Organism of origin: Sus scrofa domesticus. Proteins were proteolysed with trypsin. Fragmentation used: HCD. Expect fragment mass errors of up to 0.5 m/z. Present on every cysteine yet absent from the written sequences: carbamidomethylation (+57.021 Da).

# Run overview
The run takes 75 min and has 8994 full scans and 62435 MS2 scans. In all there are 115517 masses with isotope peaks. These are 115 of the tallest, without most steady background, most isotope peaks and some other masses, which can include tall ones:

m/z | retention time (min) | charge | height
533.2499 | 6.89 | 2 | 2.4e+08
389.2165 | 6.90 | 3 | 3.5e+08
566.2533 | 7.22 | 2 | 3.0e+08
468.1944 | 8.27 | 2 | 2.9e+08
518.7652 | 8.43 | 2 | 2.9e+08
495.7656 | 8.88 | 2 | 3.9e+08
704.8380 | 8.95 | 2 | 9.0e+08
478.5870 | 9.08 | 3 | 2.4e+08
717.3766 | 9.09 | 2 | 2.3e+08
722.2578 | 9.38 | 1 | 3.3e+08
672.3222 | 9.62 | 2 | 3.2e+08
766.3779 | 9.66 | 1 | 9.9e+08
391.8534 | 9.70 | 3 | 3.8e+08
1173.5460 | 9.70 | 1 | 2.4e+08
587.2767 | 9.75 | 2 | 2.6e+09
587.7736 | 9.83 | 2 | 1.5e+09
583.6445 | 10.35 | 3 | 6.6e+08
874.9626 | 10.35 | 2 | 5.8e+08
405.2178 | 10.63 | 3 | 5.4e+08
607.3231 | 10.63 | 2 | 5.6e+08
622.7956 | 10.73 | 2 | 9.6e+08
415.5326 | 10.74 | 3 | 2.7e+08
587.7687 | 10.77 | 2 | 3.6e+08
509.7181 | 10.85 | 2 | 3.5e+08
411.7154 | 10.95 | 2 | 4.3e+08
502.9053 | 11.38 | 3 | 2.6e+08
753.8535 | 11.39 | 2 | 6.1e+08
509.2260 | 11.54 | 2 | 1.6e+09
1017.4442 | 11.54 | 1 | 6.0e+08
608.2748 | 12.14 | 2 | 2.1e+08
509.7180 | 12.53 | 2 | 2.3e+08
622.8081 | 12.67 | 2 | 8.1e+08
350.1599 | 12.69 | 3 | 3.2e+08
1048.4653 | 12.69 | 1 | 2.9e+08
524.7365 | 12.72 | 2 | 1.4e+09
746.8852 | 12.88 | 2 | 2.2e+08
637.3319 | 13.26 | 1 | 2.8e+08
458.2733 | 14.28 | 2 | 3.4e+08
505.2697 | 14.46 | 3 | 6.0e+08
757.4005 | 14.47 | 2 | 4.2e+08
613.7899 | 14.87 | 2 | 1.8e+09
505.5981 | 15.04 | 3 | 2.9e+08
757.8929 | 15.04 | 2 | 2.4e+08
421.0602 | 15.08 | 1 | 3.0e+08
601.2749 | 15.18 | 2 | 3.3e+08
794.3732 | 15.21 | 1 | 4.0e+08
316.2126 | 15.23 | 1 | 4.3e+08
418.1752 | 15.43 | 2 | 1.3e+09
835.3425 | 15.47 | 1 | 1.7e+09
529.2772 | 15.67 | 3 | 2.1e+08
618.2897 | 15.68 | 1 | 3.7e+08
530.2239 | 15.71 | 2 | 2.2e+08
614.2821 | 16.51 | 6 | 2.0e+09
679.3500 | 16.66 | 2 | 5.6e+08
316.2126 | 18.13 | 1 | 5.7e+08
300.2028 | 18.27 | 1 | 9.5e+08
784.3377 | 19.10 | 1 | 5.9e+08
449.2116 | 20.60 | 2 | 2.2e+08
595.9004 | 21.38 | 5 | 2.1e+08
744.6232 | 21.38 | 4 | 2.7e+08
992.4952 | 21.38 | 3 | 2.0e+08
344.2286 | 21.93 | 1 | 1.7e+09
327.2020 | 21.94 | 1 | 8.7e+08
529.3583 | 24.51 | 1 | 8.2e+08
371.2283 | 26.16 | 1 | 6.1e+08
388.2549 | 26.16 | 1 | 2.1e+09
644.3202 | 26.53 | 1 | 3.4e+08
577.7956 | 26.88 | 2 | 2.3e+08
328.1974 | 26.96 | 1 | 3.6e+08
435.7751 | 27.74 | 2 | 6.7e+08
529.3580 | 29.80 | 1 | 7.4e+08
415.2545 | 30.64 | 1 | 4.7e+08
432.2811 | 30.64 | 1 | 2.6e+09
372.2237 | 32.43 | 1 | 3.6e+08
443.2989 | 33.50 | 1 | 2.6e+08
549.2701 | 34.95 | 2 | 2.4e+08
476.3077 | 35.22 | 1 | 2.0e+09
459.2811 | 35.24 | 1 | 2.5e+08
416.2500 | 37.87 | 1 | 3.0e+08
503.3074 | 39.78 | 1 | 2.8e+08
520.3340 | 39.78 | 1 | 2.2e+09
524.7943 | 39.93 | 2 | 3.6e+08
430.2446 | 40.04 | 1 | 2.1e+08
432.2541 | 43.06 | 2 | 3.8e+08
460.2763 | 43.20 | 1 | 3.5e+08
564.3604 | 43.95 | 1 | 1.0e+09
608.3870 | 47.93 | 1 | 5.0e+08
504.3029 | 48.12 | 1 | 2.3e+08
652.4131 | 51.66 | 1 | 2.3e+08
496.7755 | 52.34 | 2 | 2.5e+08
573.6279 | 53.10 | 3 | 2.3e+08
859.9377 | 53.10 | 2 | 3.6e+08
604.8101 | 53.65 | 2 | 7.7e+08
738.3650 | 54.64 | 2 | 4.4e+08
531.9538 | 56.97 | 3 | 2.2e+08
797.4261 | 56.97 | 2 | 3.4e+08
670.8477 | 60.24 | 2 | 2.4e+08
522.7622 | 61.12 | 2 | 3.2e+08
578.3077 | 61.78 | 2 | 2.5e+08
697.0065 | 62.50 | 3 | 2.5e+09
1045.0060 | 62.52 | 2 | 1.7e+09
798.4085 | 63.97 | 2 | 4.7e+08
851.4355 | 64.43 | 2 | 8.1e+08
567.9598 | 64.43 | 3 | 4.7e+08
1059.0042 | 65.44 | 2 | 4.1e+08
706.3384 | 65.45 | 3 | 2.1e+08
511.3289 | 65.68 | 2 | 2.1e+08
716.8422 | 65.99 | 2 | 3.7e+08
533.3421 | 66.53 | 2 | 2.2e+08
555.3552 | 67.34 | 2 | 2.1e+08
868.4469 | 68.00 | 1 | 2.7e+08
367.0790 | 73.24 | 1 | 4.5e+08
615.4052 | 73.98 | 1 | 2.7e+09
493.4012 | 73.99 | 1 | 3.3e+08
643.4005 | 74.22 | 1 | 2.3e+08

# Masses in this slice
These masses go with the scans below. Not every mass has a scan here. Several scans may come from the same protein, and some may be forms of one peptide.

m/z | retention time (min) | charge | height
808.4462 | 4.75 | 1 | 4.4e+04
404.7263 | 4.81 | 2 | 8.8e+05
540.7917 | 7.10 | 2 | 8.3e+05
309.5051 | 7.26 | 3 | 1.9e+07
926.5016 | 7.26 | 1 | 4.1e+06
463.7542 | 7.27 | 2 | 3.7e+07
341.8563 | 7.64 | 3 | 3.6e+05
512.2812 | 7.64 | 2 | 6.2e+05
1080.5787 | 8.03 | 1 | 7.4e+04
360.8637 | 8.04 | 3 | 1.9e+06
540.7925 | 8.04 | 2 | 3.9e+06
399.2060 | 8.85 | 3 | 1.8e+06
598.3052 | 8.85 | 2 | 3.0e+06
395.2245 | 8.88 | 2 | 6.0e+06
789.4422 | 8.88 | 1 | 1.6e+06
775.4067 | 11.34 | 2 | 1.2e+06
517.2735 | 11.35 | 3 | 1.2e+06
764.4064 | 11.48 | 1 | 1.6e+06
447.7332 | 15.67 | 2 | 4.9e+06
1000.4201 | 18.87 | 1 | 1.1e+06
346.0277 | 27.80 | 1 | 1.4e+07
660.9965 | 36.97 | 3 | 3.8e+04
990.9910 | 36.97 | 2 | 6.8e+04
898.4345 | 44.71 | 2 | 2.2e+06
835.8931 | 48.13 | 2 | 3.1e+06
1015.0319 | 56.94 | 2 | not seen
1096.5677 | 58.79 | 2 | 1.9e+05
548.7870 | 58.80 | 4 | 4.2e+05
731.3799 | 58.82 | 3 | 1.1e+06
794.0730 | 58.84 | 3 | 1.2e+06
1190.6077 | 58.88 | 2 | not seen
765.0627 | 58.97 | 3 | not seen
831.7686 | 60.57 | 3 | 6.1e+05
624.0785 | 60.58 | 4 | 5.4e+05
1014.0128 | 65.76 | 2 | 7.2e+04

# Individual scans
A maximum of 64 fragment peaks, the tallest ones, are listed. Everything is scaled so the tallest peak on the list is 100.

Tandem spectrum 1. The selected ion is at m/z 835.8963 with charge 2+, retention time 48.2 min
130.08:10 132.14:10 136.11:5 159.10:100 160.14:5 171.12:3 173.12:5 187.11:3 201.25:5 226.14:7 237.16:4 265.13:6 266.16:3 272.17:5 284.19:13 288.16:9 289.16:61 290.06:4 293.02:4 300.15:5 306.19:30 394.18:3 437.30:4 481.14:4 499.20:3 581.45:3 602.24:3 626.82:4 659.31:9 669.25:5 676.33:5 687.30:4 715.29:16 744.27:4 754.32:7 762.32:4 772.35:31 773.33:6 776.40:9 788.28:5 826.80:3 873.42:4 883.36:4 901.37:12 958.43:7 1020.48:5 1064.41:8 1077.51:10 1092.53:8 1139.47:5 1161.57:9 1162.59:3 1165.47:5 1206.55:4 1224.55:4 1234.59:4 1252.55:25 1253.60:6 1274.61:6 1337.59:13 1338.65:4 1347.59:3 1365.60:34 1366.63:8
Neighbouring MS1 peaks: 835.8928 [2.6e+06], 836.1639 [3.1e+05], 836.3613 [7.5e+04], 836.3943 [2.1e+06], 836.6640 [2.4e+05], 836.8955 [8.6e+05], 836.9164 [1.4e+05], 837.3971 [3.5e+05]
Likeliest peptide: ISTYEGPKTDCIWT, 99%
Peak identities: 306.19 y2, 1020.48 y8, 1077.51 y9, 1206.55 y10, 201.25 b2, 1092.53 b10, 1252.55 b11, 1365.60 b12, 776.40 b13++, 288.16 y2-H2O, 289.16 y2-NH3, 284.19 b3-H2O, 1234.59 b11-H2O, 1347.59 b12-H2O, 173.12 a2, 437.30 a4, 1224.55 a11, 1337.59 a12, 136.11 imm(Y), 159.10 imm(W), 1253.60 b11 isotope, 1366.63 b12 isotope

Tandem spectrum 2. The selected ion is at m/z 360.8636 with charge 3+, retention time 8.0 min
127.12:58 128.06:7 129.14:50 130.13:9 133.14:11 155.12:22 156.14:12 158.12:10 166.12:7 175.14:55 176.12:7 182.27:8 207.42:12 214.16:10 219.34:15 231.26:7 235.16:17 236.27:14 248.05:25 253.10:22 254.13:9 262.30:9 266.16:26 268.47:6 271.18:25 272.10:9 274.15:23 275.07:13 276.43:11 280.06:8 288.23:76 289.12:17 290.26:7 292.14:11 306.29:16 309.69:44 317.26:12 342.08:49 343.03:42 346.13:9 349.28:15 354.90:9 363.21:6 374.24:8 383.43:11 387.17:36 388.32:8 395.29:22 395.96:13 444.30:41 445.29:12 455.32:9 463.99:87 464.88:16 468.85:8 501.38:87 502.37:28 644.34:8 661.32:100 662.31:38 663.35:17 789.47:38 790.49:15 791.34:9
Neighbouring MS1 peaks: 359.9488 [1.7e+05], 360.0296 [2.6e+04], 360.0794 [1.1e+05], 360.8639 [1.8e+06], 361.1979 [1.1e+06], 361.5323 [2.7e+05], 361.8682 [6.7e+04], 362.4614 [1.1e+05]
Likeliest peptide: GPHKCGGVLR, 99%
Peak identities: 175.14 y1, 288.23 y2, 387.17 y3, 444.30 y4, 501.38 y5, 661.32 y6, 789.47 y7, 395.29 y7++, 463.99 y8++, 309.69 y8+++, 342.08 y9+++, 155.12 b2, 292.14 b3, 158.12 y1-NH3, 271.18 y2-NH3, 644.34 y6-NH3, 274.15 b3-H2O, 127.12 a2, 354.90 p-H2O+++, 388.32 y3 isotope, 445.29 y4 isotope, 502.37 y5 isotope, 662.31 y6 isotope, 790.49 y7 isotope

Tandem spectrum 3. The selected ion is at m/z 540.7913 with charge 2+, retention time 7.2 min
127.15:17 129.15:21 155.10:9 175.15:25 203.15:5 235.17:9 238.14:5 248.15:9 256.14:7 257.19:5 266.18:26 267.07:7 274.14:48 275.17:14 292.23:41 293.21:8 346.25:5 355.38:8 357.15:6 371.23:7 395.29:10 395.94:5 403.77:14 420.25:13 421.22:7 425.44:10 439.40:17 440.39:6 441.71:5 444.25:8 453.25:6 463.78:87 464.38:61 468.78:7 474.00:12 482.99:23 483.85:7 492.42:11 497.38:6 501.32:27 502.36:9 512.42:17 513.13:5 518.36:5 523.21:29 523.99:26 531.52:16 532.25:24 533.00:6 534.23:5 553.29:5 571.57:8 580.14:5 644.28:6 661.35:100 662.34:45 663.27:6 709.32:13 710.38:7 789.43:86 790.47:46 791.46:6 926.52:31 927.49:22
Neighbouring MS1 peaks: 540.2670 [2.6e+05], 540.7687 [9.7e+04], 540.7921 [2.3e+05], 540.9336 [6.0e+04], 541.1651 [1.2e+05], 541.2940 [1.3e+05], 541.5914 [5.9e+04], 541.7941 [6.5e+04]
Same neutral mass as scan 2, at another charge. The peaks in common include scan 2's b3, y1, y4, y5, y6, y7, y7++ and y8++.
Likeliest peptide: GPHKCGGVLR, 99%
Peak identities: 175.15 y1, 444.25 y4, 501.32 y5, 661.35 y6, 789.43 y7, 395.29 y7++, 926.52 y8, 463.78 y8++, 512.42 y9++, 155.10 b2, 292.23 b3, 420.25 b4, 580.14 b5, 644.28 y6-NH3, 274.14 b3-H2O, 127.15 a2, 502.36 y5 isotope, 662.34 y6 isotope, 790.47 y7 isotope, 927.49 y8 isotope

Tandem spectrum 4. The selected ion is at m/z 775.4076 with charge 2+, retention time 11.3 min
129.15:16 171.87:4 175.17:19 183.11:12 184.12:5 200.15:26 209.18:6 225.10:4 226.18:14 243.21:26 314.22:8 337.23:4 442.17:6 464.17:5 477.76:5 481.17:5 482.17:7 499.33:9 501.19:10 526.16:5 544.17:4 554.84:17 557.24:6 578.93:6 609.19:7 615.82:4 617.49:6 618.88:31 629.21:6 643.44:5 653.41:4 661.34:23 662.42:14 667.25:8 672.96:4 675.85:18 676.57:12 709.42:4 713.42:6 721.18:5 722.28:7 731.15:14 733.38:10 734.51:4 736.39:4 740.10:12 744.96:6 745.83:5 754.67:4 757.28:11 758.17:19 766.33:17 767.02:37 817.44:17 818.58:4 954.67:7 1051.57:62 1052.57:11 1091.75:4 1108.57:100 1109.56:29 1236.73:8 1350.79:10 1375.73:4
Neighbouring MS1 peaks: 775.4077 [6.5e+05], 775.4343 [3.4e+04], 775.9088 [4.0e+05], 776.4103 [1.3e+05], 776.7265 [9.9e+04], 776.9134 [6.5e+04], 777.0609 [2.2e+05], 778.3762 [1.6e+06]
Against scan 2, the neutral mass is about 469.23 Da heavier. Shared peaks include scan 2's y1, y5 and y6.
Likeliest peptide: AQNKGPHK(fo)CGGVLR, 90%
Peak identities: 175.17 y1, 501.19 y5, 661.34 y6, 817.44 y7, 477.76 y8++, 1051.57 y9, 1108.57 y10, 554.84 y10++, 1236.73 y11, 618.88 y11++, 1350.79 y12, 675.85 y12++, 740.10 y13++, 200.15 b2, 314.22 b3, 442.17 b4, 499.33 b5, 733.38 b7, 1375.73 b13, 643.44 y6-H2O, 183.11 b2-NH3, 481.17 b5-H2O, 482.17 b5-NH3, 766.33 p-H2O++, 734.51 b7 isotope, 818.58 y7 isotope, 1052.57 y9 isotope, 1109.56 y10 isotope

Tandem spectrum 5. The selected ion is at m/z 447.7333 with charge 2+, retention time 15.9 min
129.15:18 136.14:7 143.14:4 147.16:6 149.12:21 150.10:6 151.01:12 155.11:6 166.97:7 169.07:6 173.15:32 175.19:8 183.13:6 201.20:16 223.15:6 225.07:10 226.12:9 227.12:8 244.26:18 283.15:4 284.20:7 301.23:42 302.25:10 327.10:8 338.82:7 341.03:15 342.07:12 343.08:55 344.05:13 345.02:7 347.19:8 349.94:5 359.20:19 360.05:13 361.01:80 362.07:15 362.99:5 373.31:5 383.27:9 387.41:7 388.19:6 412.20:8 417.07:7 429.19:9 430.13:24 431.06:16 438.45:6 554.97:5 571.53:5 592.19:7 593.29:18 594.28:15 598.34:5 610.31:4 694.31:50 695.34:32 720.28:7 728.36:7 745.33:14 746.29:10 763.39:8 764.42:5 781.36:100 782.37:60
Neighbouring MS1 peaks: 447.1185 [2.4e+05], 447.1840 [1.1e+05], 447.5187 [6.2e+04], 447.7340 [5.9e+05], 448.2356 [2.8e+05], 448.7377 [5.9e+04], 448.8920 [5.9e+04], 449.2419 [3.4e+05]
Against scan 1, the neutral mass is about 776.33 Da lighter. Recurring here: that scan's b2. Moved by the same mass: that scan's y8 to 244.26 (y2 here), y9 to 301.23 (y3 here), y10 to 430.13 (y4 here).
Likeliest peptide: ISTYEGPK, 99%
Peak identities: 147.16 y1, 244.26 y2, 301.23 y3, 430.13 y4, 593.29 y5, 694.31 y6, 781.36 y7, 201.20 b2, 129.15 y1-H2O, 283.15 y3-H2O, 412.20 y4-H2O, 763.39 y7-H2O, 183.13 b2-H2O, 173.15 a2, 136.14 imm(Y), 782.37 y7 isotope

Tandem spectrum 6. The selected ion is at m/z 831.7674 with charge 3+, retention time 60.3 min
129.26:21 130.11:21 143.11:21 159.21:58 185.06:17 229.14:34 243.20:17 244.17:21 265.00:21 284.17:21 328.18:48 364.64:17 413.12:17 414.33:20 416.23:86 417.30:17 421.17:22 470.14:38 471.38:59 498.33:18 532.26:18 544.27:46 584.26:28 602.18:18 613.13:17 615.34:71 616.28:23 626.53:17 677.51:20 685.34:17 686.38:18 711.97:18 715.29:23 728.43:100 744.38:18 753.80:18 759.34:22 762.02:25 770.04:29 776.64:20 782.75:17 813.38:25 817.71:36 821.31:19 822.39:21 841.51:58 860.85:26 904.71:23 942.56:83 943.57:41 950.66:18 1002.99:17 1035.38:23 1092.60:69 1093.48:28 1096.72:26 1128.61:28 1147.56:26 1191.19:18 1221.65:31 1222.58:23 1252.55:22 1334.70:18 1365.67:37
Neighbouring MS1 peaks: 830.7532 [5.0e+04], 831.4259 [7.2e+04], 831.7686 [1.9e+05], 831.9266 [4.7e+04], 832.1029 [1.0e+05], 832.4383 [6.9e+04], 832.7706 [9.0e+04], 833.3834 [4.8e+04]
Relative to scan 1, the neutral mass is about 822.50 Da heavier. Shared peaks include scan 1's b10, b11, b12 and b13++. Moved by the same mass: scan 1's y2 to 1128.61 (y10 here).
Likeliest peptide: ISTYEGPKTDCIWTILAKPGSR, 99%
Peak identities: 416.23 y4, 544.27 y5, 615.34 y6, 728.43 y7, 841.51 y8, 942.56 y9, 1128.61 y10, 950.66 y17++, 1096.72 y19++, 1147.56 y20++, 1092.60 b10, 1252.55 b11, 1365.67 b12, 776.64 b13++, 244.17 y2-H2O, 284.17 b3-H2O, 759.34 y13++ or y20-H2O+++, 159.21 imm(W), 417.30 y4 isotope, 616.28 y6 isotope, 943.57 y9 isotope, 1093.48 b10 isotope

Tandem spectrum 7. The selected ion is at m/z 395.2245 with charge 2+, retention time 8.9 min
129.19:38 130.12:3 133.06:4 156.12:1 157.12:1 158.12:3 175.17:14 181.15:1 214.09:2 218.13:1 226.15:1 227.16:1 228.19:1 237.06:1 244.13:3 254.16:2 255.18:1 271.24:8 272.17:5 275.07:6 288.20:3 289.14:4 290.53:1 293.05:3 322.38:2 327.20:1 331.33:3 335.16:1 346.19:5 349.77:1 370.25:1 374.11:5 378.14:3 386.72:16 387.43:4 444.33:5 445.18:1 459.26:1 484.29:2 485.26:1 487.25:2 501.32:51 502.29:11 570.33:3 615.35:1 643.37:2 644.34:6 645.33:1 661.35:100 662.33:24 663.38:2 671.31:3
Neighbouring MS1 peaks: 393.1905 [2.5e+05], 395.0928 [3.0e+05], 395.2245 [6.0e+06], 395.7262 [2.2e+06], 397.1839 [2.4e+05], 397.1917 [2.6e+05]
Relative to scan 3, this peptide measures about 291.13 Da lighter. The peaks in common include scan 3's y1, y4, y5 and y6. Shifted by that mass: scan 3's b5 to 289.14 (b2 here).
Likeliest peptide: KCGGVLR, 99%
Peak identities: 175.17 y1, 288.20 y2, 387.43 y3, 444.33 y4, 501.32 y5, 661.35 y6, 331.33 y6++, 289.14 b2, 346.19 b3, 502.29 b5, 158.12 y1-NH3, 644.34 y6-NH3, 445.18 y4 isotope, 645.33 y6-NH3 isotope, 662.33 y6 isotope

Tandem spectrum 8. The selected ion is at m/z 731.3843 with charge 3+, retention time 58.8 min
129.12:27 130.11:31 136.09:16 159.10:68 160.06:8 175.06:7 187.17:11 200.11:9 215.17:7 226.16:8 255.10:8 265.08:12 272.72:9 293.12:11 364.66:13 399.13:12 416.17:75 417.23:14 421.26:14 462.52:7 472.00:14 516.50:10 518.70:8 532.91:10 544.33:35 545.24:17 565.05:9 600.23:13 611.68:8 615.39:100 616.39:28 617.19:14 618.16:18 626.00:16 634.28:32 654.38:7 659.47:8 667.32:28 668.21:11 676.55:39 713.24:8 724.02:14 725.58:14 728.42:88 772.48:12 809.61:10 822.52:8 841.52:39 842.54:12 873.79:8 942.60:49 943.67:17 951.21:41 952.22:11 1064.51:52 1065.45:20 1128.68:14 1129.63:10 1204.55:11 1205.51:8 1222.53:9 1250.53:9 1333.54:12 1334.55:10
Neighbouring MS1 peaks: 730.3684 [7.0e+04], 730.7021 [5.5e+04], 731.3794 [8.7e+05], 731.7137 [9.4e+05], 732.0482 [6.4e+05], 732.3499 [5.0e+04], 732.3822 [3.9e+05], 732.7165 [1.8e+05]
Against scan 6, this peptide measures about 301.15 Da lighter. Shared peaks include that scan's y4, y5, y6, y7, y8, y9 and y10. Moved by the same mass, divided by the ion's charge: that scan's b12 to 1064.51 (b9 here), b13++ to 626.00 (b10++ here).
Likeliest peptide: YEGPKTDCIWTILAKPGSR, 90%
Peak identities: 175.06 y1, 416.17 y4, 544.33 y5, 272.72 y5++, 615.39 y6, 728.42 y7, 364.66 y7++, 841.52 y8, 421.26 y8++, 942.60 y9, 472.00 y9++, 1128.68 y10, 565.05 y10++, 809.61 y14++, 873.79 y15++, 634.28 y17+++, 293.12 b2, 1064.51 b9, 532.91 b9++, 1250.53 b10, 626.00 b10++, 676.55 b11++, 399.13 y4-NH3, 659.47 b6-NH3, 724.02 b12-H2O++, 265.08 a2, 725.58 p-H2O+++, 136.09 imm(Y), 159.10 imm(W), 417.23 y4 isotope, 545.24 y5 isotope, 616.39 y6 isotope, 842.54 y8 isotope, 943.67 y9 isotope, 1065.45 b9 isotope, 1129.63 y10 isotope

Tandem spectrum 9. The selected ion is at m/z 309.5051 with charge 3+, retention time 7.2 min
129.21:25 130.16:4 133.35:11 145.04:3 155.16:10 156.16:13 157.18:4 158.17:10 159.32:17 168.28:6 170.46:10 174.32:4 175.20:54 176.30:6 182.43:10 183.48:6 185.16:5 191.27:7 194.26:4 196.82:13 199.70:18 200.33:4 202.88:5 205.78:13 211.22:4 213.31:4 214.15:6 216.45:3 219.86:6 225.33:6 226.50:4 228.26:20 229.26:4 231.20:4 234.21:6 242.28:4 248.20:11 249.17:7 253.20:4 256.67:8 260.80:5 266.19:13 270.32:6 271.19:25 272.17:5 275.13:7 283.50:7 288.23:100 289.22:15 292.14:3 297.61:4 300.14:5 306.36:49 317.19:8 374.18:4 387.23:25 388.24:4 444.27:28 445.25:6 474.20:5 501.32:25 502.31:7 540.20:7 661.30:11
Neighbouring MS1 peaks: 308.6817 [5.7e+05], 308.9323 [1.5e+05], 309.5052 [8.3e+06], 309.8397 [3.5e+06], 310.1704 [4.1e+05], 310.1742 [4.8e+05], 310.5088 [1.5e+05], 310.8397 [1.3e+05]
Against scan 7, this peptide measures about 137.06 Da heavier. The peaks in common include scan 7's y1, y2, y3, y4, y5 and y6.
Likeliest peptide: HKCGGVLR, 99%
Peak identities: 175.20 y1, 288.23 y2, 387.23 y3, 444.27 y4, 501.32 y5, 661.30 y6, 266.19 b2, 540.20 b5, 248.20 b2-H2O, 388.24 y3 isotope, 445.25 y4 isotope, 502.31 y5 isotope

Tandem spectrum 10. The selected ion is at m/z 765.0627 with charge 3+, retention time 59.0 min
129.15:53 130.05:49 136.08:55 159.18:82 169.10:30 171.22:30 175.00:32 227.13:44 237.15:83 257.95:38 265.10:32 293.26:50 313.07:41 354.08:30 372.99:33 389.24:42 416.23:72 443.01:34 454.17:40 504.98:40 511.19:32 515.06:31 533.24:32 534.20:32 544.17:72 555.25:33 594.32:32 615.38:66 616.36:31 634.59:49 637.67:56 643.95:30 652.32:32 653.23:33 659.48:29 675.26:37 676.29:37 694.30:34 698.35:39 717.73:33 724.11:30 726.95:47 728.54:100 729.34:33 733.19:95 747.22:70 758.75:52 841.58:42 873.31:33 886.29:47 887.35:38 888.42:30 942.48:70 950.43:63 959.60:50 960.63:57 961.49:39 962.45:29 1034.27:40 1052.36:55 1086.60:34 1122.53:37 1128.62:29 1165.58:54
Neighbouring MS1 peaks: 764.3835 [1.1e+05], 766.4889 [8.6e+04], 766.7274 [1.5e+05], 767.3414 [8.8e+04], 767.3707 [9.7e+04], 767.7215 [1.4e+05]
Compared with scan 8, the neutral mass is about 101.04 Da heavier. The peaks in common include scan 8's y1, y4, y5, y6, y7, y8, y9 and y10. Moved by the same mass, divided by the ion's charge: scan 8's b9 to 1165.58 (b10 here), b11++ to 726.95 (b12++ here).
Likeliest peptide: TYEGPKTDCIWTILAKPGSR, 99%
Peak identities: 175.00 y1, 416.23 y4, 544.17 y5, 615.38 y6, 728.54 y7, 841.58 y8, 942.48 y9, 1128.62 y10, 950.43 y17++, 265.10 b2, 389.24 b7++, 1052.36 b9, 1165.58 b10, 726.95 b12++, 237.15 a2, 659.48 b6-NH3 or b17+++, 136.08 imm(Y), 159.18 imm(W), 616.36 y6 isotope, 729.34 y7 isotope

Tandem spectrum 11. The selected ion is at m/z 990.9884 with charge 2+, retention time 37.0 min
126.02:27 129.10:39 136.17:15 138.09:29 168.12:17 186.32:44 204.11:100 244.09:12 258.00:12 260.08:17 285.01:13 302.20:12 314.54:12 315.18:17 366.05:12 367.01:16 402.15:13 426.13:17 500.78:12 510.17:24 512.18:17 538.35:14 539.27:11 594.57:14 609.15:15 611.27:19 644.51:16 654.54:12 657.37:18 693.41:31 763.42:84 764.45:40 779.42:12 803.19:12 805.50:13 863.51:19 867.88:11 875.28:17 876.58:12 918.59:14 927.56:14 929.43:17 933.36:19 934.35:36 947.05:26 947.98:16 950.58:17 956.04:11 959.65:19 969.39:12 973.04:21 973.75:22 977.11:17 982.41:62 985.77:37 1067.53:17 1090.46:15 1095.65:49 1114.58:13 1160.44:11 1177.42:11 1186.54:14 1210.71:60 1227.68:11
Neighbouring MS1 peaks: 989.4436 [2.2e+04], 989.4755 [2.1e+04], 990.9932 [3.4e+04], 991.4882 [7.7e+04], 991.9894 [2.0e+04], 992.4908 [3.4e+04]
Likeliest peptide: GKEYVEVQDGLPGAGNYGK, 99%
Peak identities: 204.11 y2, 367.01 y3, 538.35 y5, 609.15 y6, 763.42 y8, 876.58 y9, 186.32 b2, 315.18 b3, 805.50 b7, 129.10 y1-H2O, 168.12 b2-H2O, 933.36 b8 or y10, 982.41 p-H2O++, 136.17 imm(Y), 764.45 y8 isotope

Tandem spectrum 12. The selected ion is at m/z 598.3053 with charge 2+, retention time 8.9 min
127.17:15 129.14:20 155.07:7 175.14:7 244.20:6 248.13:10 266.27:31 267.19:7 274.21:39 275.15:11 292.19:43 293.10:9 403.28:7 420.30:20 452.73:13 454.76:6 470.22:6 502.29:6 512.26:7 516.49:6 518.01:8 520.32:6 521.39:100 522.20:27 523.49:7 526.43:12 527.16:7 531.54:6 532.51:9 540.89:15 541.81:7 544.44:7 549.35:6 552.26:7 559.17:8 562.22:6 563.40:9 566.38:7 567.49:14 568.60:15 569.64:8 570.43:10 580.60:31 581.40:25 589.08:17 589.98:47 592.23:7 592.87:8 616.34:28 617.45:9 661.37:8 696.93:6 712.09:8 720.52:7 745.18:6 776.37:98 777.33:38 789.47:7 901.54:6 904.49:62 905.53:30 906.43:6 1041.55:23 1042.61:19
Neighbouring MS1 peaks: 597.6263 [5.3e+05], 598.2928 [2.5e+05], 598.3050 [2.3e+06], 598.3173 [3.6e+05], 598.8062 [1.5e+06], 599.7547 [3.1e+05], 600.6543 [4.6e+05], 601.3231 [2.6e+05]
Against scan 2, the neutral mass is about 115.03 Da heavier. Shared peaks include that scan's b2 and b3. Shifted by that mass, divided by the ion's charge: that scan's y3 to 502.29 (y4 here), y5 to 616.34 (y6 here), y6 to 776.37 (y7 here), y7 to 904.49 (y8 here), y7++ to 452.73 (y8++ here).
Likeliest peptide: GPHKCGGVLRD, 99%
Peak identities: 502.29 y4, 616.34 y6, 776.37 y7, 904.49 y8, 452.73 y8++, 1041.55 y9, 521.39 y9++, 155.07 b2, 292.19 b3, 420.30 b4, 274.21 b3-H2O, 562.22 b5-H2O, 127.17 a2, 552.26 a5, 617.45 y6 isotope, 777.33 y7 isotope, 905.53 y8 isotope, 1042.61 y9 isotope

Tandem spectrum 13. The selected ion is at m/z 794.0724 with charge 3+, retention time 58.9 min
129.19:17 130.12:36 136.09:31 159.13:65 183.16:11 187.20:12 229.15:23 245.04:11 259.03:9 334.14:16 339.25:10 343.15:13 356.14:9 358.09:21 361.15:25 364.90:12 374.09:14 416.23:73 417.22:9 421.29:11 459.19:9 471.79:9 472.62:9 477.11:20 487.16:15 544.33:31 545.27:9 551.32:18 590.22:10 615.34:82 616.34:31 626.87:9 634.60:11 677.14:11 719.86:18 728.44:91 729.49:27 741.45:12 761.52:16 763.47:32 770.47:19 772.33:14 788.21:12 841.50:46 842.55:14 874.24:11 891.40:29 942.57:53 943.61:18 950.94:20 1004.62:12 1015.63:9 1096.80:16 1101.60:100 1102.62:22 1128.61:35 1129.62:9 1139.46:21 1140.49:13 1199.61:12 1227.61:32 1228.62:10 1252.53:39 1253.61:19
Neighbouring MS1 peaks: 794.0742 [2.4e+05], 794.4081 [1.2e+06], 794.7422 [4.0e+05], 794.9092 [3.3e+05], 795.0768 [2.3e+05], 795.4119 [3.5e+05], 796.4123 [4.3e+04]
Relative to scan 10, this peptide measures about 87.03 Da heavier. Recurring here: scan 10's y4, y5, y6, y7, y8, y9 and y10. Shifted by that mass, divided by the ion's charge: that scan's b9 to 1139.46 (b10 here), b10 to 1252.53 (b11 here), b12++ to 770.47 (b13++ here).
Likeliest peptide: STYEGPKTDCIWTILAKPGSR, 99%
Peak identities: 416.23 y4, 544.33 y5, 615.34 y6, 728.44 y7, 364.90 y7++, 841.50 y8, 421.29 y8++, 942.57 y9, 471.79 y9++, 1128.61 y10, 950.94 y17++, 677.14 y18+++, 1096.80 y19++, 763.47 b7, 1139.46 b10, 1252.53 b11, 626.87 b11++, 719.86 b12++, 770.47 b13++, 334.14 b3-H2O, 761.52 b13-H2O++, 788.21 p-H2O+++, 136.09 imm(Y), 159.13 imm(W), 417.22 y4 isotope, 545.27 y5 isotope, 616.34 y6 isotope, 729.49 y7 isotope, 842.55 y8 isotope, 943.61 y9 isotope, 1129.62 y10 isotope, 1140.49 b10 isotope, 1253.61 b11 isotope

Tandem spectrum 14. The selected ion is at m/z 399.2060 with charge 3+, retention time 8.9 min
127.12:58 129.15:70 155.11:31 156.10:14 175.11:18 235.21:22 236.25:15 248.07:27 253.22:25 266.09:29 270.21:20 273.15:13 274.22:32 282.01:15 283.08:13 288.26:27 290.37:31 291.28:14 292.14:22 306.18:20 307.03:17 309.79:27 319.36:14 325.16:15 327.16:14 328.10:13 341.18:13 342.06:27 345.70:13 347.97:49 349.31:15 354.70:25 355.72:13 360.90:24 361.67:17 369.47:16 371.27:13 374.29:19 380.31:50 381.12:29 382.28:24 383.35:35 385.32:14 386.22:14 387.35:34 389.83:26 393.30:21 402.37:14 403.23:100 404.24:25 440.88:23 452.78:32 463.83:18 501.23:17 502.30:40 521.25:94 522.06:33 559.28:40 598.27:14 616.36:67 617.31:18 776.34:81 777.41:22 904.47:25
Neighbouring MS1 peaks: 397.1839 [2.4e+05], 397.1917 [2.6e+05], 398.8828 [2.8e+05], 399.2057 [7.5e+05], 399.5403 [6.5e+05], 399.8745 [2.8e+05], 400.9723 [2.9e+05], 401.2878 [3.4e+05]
Same neutral mass as scan 12, at another charge and at about the same time. The peaks in common include scan 12's b2, b3, y4, y6, y7, y8, y8++ and y9++.
Likeliest peptide: GPHKCGGVLRD, 99%
Peak identities: 403.23 y3, 502.30 y4, 559.28 y5, 616.36 y6, 776.34 y7, 904.47 y8, 452.78 y8++, 521.25 y9++, 155.11 b2, 292.14 b3, 319.36 b6++, 273.15 y2-NH3, 127.12 a2, 347.97 b7++ or y9+++, 393.30 p-H2O+++, 404.24 y3 isotope, 617.31 y6 isotope, 777.41 y7 isotope

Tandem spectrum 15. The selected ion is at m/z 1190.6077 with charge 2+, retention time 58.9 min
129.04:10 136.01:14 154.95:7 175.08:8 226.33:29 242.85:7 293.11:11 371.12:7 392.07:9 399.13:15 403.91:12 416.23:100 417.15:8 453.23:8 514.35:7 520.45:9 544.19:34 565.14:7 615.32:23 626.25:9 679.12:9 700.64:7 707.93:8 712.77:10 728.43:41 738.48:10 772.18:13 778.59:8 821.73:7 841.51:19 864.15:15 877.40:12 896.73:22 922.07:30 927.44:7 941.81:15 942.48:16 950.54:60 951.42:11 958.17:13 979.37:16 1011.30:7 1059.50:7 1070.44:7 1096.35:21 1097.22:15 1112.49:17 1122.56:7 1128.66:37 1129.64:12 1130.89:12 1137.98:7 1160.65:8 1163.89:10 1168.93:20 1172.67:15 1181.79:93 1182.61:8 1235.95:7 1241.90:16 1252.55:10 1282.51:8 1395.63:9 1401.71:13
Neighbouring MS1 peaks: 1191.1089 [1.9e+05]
The same neutral mass as scan 13, at another charge and at about the same time. Recurring here: that scan's y4, y5, y6, y7, y8, y9, y10 and y17++.
Likeliest peptide: STYEGPKTDCIWTILAKPGSR, 99%
Peak identities: 175.08 y1, 416.23 y4, 544.19 y5, 615.32 y6, 728.43 y7, 841.51 y8, 942.48 y9, 1128.66 y10, 565.14 y10++, 1401.71 y12, 922.07 y16++, 950.54 y17++, 979.37 b9, 1252.55 b11, 399.13 y4-NH3, 1137.98 y20-H2O++, 453.23 a4, 1181.79 p-H2O++, 136.01 imm(Y), 417.15 y4 isotope, 1129.64 y10 isotope

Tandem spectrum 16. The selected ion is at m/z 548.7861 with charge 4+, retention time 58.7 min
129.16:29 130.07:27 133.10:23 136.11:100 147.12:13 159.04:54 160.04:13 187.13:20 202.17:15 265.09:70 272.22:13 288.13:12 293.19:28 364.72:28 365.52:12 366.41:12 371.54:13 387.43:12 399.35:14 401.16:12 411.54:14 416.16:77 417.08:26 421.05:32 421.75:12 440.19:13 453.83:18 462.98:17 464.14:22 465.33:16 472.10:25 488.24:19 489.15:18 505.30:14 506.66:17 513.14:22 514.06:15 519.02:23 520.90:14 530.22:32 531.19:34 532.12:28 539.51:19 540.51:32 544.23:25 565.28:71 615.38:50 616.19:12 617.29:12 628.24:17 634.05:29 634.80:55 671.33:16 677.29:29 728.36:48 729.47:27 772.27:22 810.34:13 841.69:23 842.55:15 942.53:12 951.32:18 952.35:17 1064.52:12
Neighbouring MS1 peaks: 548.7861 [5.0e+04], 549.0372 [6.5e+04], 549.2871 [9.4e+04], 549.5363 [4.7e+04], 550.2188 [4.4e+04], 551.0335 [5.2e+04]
Same neutral mass as scan 8, in a different charge state and at about the same time. The peaks in common include that scan's y5, y6, y7, y7++, y8, y9, y9++ and y10++.
Likeliest peptide: YEGPKTDCIWTILAKPGSR, 99%
Peak identities: 416.16 y4, 544.23 y5, 615.38 y6, 728.36 y7, 364.72 y7++, 841.69 y8, 942.53 y9, 472.10 y9++, 565.28 y10++, 677.29 y18+++, 293.19 b2, 288.13 b5++, 951.32 b8, 1064.52 b9, 265.09 a2, 136.11 imm(Y), 159.04 imm(W), 417.08 y4 isotope, 616.19 y6 isotope, 729.47 y7 isotope, 842.55 y8 isotope

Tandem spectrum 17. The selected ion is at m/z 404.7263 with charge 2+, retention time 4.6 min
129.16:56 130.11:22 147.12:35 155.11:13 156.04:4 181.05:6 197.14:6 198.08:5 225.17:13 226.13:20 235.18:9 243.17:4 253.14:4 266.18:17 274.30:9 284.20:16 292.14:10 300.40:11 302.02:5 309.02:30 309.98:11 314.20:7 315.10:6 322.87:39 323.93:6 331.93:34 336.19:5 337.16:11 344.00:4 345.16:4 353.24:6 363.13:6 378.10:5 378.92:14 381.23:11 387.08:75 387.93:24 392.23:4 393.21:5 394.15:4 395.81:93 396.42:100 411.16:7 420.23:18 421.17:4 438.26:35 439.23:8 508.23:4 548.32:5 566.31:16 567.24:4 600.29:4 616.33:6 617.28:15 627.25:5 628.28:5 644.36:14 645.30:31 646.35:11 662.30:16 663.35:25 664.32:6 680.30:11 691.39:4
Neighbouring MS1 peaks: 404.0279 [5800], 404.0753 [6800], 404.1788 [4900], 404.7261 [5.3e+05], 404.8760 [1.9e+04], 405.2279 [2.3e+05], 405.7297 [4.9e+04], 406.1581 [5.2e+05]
Likeliest peptide: QNKGPHK, 99%
Peak identities: 147.12 y1, 284.20 y2, 381.23 y3, 438.26 y4, 566.31 y5, 680.30 y6, 243.17 b2, 662.30 b6, 129.16 y1-H2O, 266.18 y2-H2O, 420.23 y4-H2O, 548.32 y5-H2O, 663.35 y6-NH3, 225.17 b2-H2O, 226.13 b2-NH3, 353.24 b3-H2O, 411.16 b4-NH3, 508.23 b5-NH3, 644.36 b6-H2O, 645.30 b6-NH3, 395.81 p-H2O++, 439.23 y4 isotope, 567.24 y5 isotope, 646.35 b6-NH3 isotope, 664.32 y6-NH3 isotope

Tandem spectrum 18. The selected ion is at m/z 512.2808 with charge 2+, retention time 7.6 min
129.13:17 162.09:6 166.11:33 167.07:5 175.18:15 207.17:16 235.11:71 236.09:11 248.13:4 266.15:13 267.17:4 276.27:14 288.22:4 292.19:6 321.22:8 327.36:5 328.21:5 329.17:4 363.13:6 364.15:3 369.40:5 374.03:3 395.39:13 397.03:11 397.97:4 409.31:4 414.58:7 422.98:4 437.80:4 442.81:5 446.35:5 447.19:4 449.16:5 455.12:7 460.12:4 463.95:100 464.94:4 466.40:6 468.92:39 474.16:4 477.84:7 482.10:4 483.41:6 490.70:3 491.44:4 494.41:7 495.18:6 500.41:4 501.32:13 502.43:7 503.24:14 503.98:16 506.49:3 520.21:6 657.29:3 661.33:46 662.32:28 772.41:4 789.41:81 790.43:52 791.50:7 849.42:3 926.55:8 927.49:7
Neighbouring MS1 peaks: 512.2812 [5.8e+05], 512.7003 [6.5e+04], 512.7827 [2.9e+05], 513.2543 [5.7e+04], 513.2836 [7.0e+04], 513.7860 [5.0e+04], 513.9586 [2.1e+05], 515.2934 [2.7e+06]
Relative to scan 3, the neutral mass is about 57.02 Da lighter. Shared peaks include scan 3's y1, y5, y6, y7, y7++, y8 and y8++. Moved by the same mass: scan 3's b3 to 235.11 (b2 here), b4 to 363.13 (b3 here).
Likeliest peptide: PHKCGGVLR, 99%
Peak identities: 175.18 y1, 288.22 y2, 501.32 y5, 661.33 y6, 789.41 y7, 395.39 y7++, 926.55 y8, 463.95 y8++, 235.11 b2, 363.13 b3, 849.42 b8, 772.41 y7-NH3, 207.17 a2, 503.24 p-H2O++, 790.43 y7 isotope

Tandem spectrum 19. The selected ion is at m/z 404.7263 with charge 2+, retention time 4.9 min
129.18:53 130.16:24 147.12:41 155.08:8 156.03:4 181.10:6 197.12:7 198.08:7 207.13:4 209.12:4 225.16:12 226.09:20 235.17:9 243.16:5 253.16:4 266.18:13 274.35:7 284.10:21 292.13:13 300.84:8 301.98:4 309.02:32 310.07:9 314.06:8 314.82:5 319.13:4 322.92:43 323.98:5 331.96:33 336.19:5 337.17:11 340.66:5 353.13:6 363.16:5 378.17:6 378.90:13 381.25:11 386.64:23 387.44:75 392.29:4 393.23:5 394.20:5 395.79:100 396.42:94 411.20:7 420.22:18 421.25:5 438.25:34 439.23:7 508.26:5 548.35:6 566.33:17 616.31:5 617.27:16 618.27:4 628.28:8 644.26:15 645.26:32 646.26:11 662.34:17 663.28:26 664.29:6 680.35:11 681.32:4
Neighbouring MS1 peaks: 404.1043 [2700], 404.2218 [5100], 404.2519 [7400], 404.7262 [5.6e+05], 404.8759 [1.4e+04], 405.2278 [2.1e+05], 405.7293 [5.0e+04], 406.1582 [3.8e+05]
Same precursor as scan 17 and at about the same time. The peaks in common include scan 17's b2, b6, y1, y2, y3, y4, y5 and y6.
Likeliest peptide: QNKGPHK, 99%
Peak identities: 147.12 y1, 284.10 y2, 381.25 y3, 438.25 y4, 566.33 y5, 680.35 y6, 340.66 y6++, 243.16 b2, 662.34 b6, 129.18 y1-H2O, 266.18 y2-H2O, 363.16 y3-H2O, 420.22 y4-H2O, 548.35 y5-H2O, 225.16 b2-H2O, 226.09 b2-NH3, 353.13 b3-H2O, 411.20 b4-NH3, 508.26 b5-NH3, 644.26 b6-H2O, 645.26 b6-NH3, 395.79 p-H2O++, 439.23 y4 isotope, 646.26 b6-NH3 isotope, 681.32 y6 isotope

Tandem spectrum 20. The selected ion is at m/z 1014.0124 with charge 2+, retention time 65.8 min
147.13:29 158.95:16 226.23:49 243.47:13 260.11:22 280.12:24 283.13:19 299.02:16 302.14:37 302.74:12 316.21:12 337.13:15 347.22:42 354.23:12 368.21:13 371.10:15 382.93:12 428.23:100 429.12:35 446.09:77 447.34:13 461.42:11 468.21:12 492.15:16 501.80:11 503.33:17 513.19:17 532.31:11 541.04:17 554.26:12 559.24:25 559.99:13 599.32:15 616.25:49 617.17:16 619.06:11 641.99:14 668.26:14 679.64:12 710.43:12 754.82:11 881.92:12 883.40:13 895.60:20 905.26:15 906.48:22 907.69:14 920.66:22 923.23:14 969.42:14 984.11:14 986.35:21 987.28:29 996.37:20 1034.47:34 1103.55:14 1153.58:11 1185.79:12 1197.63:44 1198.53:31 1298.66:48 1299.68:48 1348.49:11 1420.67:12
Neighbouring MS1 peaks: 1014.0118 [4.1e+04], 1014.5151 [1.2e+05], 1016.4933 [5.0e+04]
Likeliest peptide: (fo)-LCSGIGLTYQSSSNALSIK, 90%
Peak identities: 147.13 y1, 260.11 y2, 347.22 y3, 906.48 y9, 1034.47 y10, 1197.63 y11, 599.32 y11++, 1298.66 y12, 302.14 b2, 446.09 b4, 559.24 b5, 616.25 b6, 371.10 b3-H2O, 428.23 b4-H2O, 1103.55 b10-H2O, 429.12 b4-H2O isotope, 617.17 b6 isotope, 1198.53 y11 isotope, 1299.68 y12 isotope

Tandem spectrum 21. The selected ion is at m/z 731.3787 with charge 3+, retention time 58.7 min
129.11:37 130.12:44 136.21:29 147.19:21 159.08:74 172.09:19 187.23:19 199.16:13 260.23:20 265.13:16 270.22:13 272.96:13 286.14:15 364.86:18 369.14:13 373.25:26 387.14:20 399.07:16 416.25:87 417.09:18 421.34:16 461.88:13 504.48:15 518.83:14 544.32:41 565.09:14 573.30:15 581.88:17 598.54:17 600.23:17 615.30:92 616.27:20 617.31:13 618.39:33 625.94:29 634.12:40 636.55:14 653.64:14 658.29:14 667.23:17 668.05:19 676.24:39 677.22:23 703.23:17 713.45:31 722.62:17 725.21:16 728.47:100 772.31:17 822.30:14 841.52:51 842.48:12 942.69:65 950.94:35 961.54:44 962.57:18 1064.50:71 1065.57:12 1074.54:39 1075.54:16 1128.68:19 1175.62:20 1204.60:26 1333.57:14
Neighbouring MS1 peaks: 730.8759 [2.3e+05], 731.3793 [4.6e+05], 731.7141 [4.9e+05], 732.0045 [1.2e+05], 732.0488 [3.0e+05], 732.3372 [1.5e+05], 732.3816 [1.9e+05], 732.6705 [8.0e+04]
The same neutral mass as scan 16, at another charge and at about the same time. Recurring here: scan 16's y4, y5, y6, y7, y7++, y8, y9 and y10++.
Likeliest peptide: YEGPKTDCIWTILAKPGSR, 99%
Peak identities: 416.25 y4, 544.32 y5, 272.96 y5++, 615.30 y6, 728.47 y7, 364.86 y7++, 841.52 y8, 421.34 y8++, 942.69 y9, 1128.68 y10, 565.09 y10++, 950.94 y17++, 634.12 y17+++, 147.19 b2++, 1064.50 b9, 625.94 b10++, 658.29 b6-H2O, 1333.57 b11-H2O, 265.13 a2, 676.24 b6 or b11++, 159.08 imm(W), 417.09 y4 isotope, 616.27 y6 isotope, 842.48 y8 isotope, 1065.57 b9 isotope

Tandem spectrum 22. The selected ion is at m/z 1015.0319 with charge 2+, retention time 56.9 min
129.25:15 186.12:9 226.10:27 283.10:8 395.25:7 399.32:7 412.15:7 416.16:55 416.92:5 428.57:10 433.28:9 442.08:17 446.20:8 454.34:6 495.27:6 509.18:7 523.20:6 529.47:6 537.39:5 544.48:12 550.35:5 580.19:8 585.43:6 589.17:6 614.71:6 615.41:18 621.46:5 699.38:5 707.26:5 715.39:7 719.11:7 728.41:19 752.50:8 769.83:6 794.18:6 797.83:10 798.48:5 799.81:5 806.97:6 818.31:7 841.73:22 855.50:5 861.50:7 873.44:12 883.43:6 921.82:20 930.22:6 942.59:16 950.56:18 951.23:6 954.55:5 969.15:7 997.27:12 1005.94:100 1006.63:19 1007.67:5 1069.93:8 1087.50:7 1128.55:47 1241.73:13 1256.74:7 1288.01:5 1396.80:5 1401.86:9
Against scan 21, the neutral mass is about 163.07 Da lighter. Shared peaks include scan 21's y4, y5, y6, y7, y8, y9, y10 and y17++.
Likeliest peptide: EGPKTDCIWTILAKPGSR, 99%
Peak identities: 416.16 y4, 544.48 y5, 615.41 y6, 728.41 y7, 841.73 y8, 942.59 y9, 1128.55 y10, 1241.73 y11, 621.46 y11++, 1401.86 y12, 921.82 y16++, 950.56 y17++, 412.15 b4, 1087.50 b9, 399.32 y4-NH3, 395.25 b4-NH3, 495.27 b5-H2O, 883.43 b8-H2O, 1396.80 b12-H2O, 873.44 a8 or y15++, 1005.94 p-H2O++

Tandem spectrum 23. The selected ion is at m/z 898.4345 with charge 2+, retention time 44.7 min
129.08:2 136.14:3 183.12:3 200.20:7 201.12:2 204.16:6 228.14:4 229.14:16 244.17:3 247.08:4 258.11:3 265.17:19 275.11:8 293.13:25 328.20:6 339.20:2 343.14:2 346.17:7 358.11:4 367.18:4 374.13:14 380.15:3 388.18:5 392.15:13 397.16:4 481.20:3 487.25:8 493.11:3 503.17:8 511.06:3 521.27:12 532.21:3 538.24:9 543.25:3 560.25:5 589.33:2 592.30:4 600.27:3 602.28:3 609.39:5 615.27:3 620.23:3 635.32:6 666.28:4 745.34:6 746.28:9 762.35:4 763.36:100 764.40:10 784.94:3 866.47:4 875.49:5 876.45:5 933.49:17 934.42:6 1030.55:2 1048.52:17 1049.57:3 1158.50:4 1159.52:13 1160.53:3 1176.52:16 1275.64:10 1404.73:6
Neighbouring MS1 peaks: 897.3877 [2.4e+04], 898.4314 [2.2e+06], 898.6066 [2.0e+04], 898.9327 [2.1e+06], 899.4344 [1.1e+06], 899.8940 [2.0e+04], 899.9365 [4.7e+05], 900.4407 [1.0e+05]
Against scan 11, the neutral mass is about 185.11 Da lighter. Recurring here: that scan's y2, y3, y5, y6 and y8. Shifted by that mass: scan 11's b7 to 620.23 (b5 here).
Likeliest peptide: EYVEVQDGLPGAGNYGK, 99%
Peak identities: 204.16 y2, 367.18 y3, 481.20 y4, 538.24 y5, 609.39 y6, 666.28 y7, 763.36 y8, 933.49 y10, 1048.52 y11, 1176.52 y12, 1275.64 y13, 1404.73 y14, 293.13 b2, 392.15 b3, 521.27 b4, 620.23 b5, 129.08 y1-H2O, 745.34 y8-H2O, 746.28 y8-NH3, 1030.55 y11-H2O, 1158.50 y12-H2O, 1159.52 y12-NH3, 275.11 b2-H2O, 374.13 b3-H2O, 503.17 b4-H2O, 602.28 b5-H2O, 265.17 a2, 136.14 imm(Y), 764.40 y8 isotope, 934.42 y10 isotope, 1049.57 y11 isotope, 1160.53 y12-NH3 isotope

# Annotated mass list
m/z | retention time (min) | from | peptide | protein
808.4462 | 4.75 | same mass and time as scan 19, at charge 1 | QNKGPHK | Carbohydrate-binding protein AQN-1 (P26322)
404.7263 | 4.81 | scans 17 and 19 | QNKGPHK | Carbohydrate-binding protein AQN-1 (P26322)
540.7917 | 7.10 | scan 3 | GPHKCGGVLR | Carbohydrate-binding protein AQN-1 (P26322)
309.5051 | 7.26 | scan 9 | HKCGGVLR | Carbohydrate-binding protein AQN-1 (P26322)
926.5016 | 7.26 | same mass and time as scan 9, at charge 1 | HKCGGVLR | Carbohydrate-binding protein AQN-1 (P26322)
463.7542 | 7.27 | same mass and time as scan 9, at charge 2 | HKCGGVLR | Carbohydrate-binding protein AQN-1 (P26322)
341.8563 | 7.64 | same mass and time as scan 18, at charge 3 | PHKCGGVLR | Carbohydrate-binding protein AQN-1 (P26322)
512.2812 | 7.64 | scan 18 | PHKCGGVLR | Carbohydrate-binding protein AQN-1 (P26322)
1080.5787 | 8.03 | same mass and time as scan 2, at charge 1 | GPHKCGGVLR | Carbohydrate-binding protein AQN-1 (P26322)
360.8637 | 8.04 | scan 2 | GPHKCGGVLR | Carbohydrate-binding protein AQN-1 (P26322)
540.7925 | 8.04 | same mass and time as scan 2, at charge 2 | GPHKCGGVLR | Carbohydrate-binding protein AQN-1 (P26322)
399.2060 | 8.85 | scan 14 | GPHKCGGVLRD | Carbohydrate-binding protein AQN-1 (P26322) (or a close relative)
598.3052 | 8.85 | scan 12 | GPHKCGGVLRD | Carbohydrate-binding protein AQN-1 (P26322) (or a close relative)
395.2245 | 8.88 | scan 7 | KCGGVLR | Carbohydrate-binding protein AQN-1 (P26322)
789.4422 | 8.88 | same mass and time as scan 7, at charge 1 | KCGGVLR | Carbohydrate-binding protein AQN-1 (P26322)
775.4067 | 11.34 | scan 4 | AQNKGPHK(fo)CGGVLR | Carbohydrate-binding protein AQN-1 (P26322)
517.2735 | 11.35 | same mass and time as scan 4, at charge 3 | AQNKGPHK(fo)CGGVLR | Carbohydrate-binding protein AQN-1 (P26322)
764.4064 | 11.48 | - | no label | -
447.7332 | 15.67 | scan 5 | ISTYEGPK | Carbohydrate-binding protein AQN-1 (P26322)
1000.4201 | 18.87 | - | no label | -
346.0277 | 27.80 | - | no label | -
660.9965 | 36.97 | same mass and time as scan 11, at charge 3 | GKEYVEVQDGLPGAGNYGK | Carbohydrate-binding protein AQN-1 (P26322)
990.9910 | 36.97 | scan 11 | GKEYVEVQDGLPGAGNYGK | Carbohydrate-binding protein AQN-1 (P26322)
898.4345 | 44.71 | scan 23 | EYVEVQDGLPGAGNYGK | Carbohydrate-binding protein AQN-1 (P26322)
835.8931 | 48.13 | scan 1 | ISTYEGPKTDCIWT | Carbohydrate-binding protein AQN-1 (P26322)
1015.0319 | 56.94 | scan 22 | EGPKTDCIWTILAKPGSR | Carbohydrate-binding protein AQN-1 (P26322)
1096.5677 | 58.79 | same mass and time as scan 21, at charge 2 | YEGPKTDCIWTILAKPGSR | Carbohydrate-binding protein AQN-1 (P26322)
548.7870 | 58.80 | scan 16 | YEGPKTDCIWTILAKPGSR | Carbohydrate-binding protein AQN-1 (P26322)
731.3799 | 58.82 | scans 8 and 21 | YEGPKTDCIWTILAKPGSR | Carbohydrate-binding protein AQN-1 (P26322)
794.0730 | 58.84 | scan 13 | STYEGPKTDCIWTILAKPGSR | Carbohydrate-binding protein AQN-1 (P26322)
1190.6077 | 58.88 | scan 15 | STYEGPKTDCIWTILAKPGSR | Carbohydrate-binding protein AQN-1 (P26322)
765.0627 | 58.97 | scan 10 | TYEGPKTDCIWTILAKPGSR | Carbohydrate-binding protein AQN-1 (P26322)
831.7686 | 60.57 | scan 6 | ISTYEGPKTDCIWTILAKPGSR | Carbohydrate-binding protein AQN-1 (P26322)
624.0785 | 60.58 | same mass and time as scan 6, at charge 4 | ISTYEGPKTDCIWTILAKPGSR | Carbohydrate-binding protein AQN-1 (P26322)
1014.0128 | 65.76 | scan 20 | (fo)-LCSGIGLTYQSSSNALSIK | Carbohydrate-binding protein AQN-1 (P26322)

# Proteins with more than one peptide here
- Scans 1, 2, 3, 4, 5, 6, 7, 8, 9, 10, 11, 12, 13, 14, 15, 16, 17, 18, 19, 20, 21, 22 and 23: 17 peptides of Carbohydrate-binding protein AQN-1 (P26322). These scans cover residues 1-15, 20-41 and 54-91 of its 111 residues. 1 of the peptides could also come from a close relative.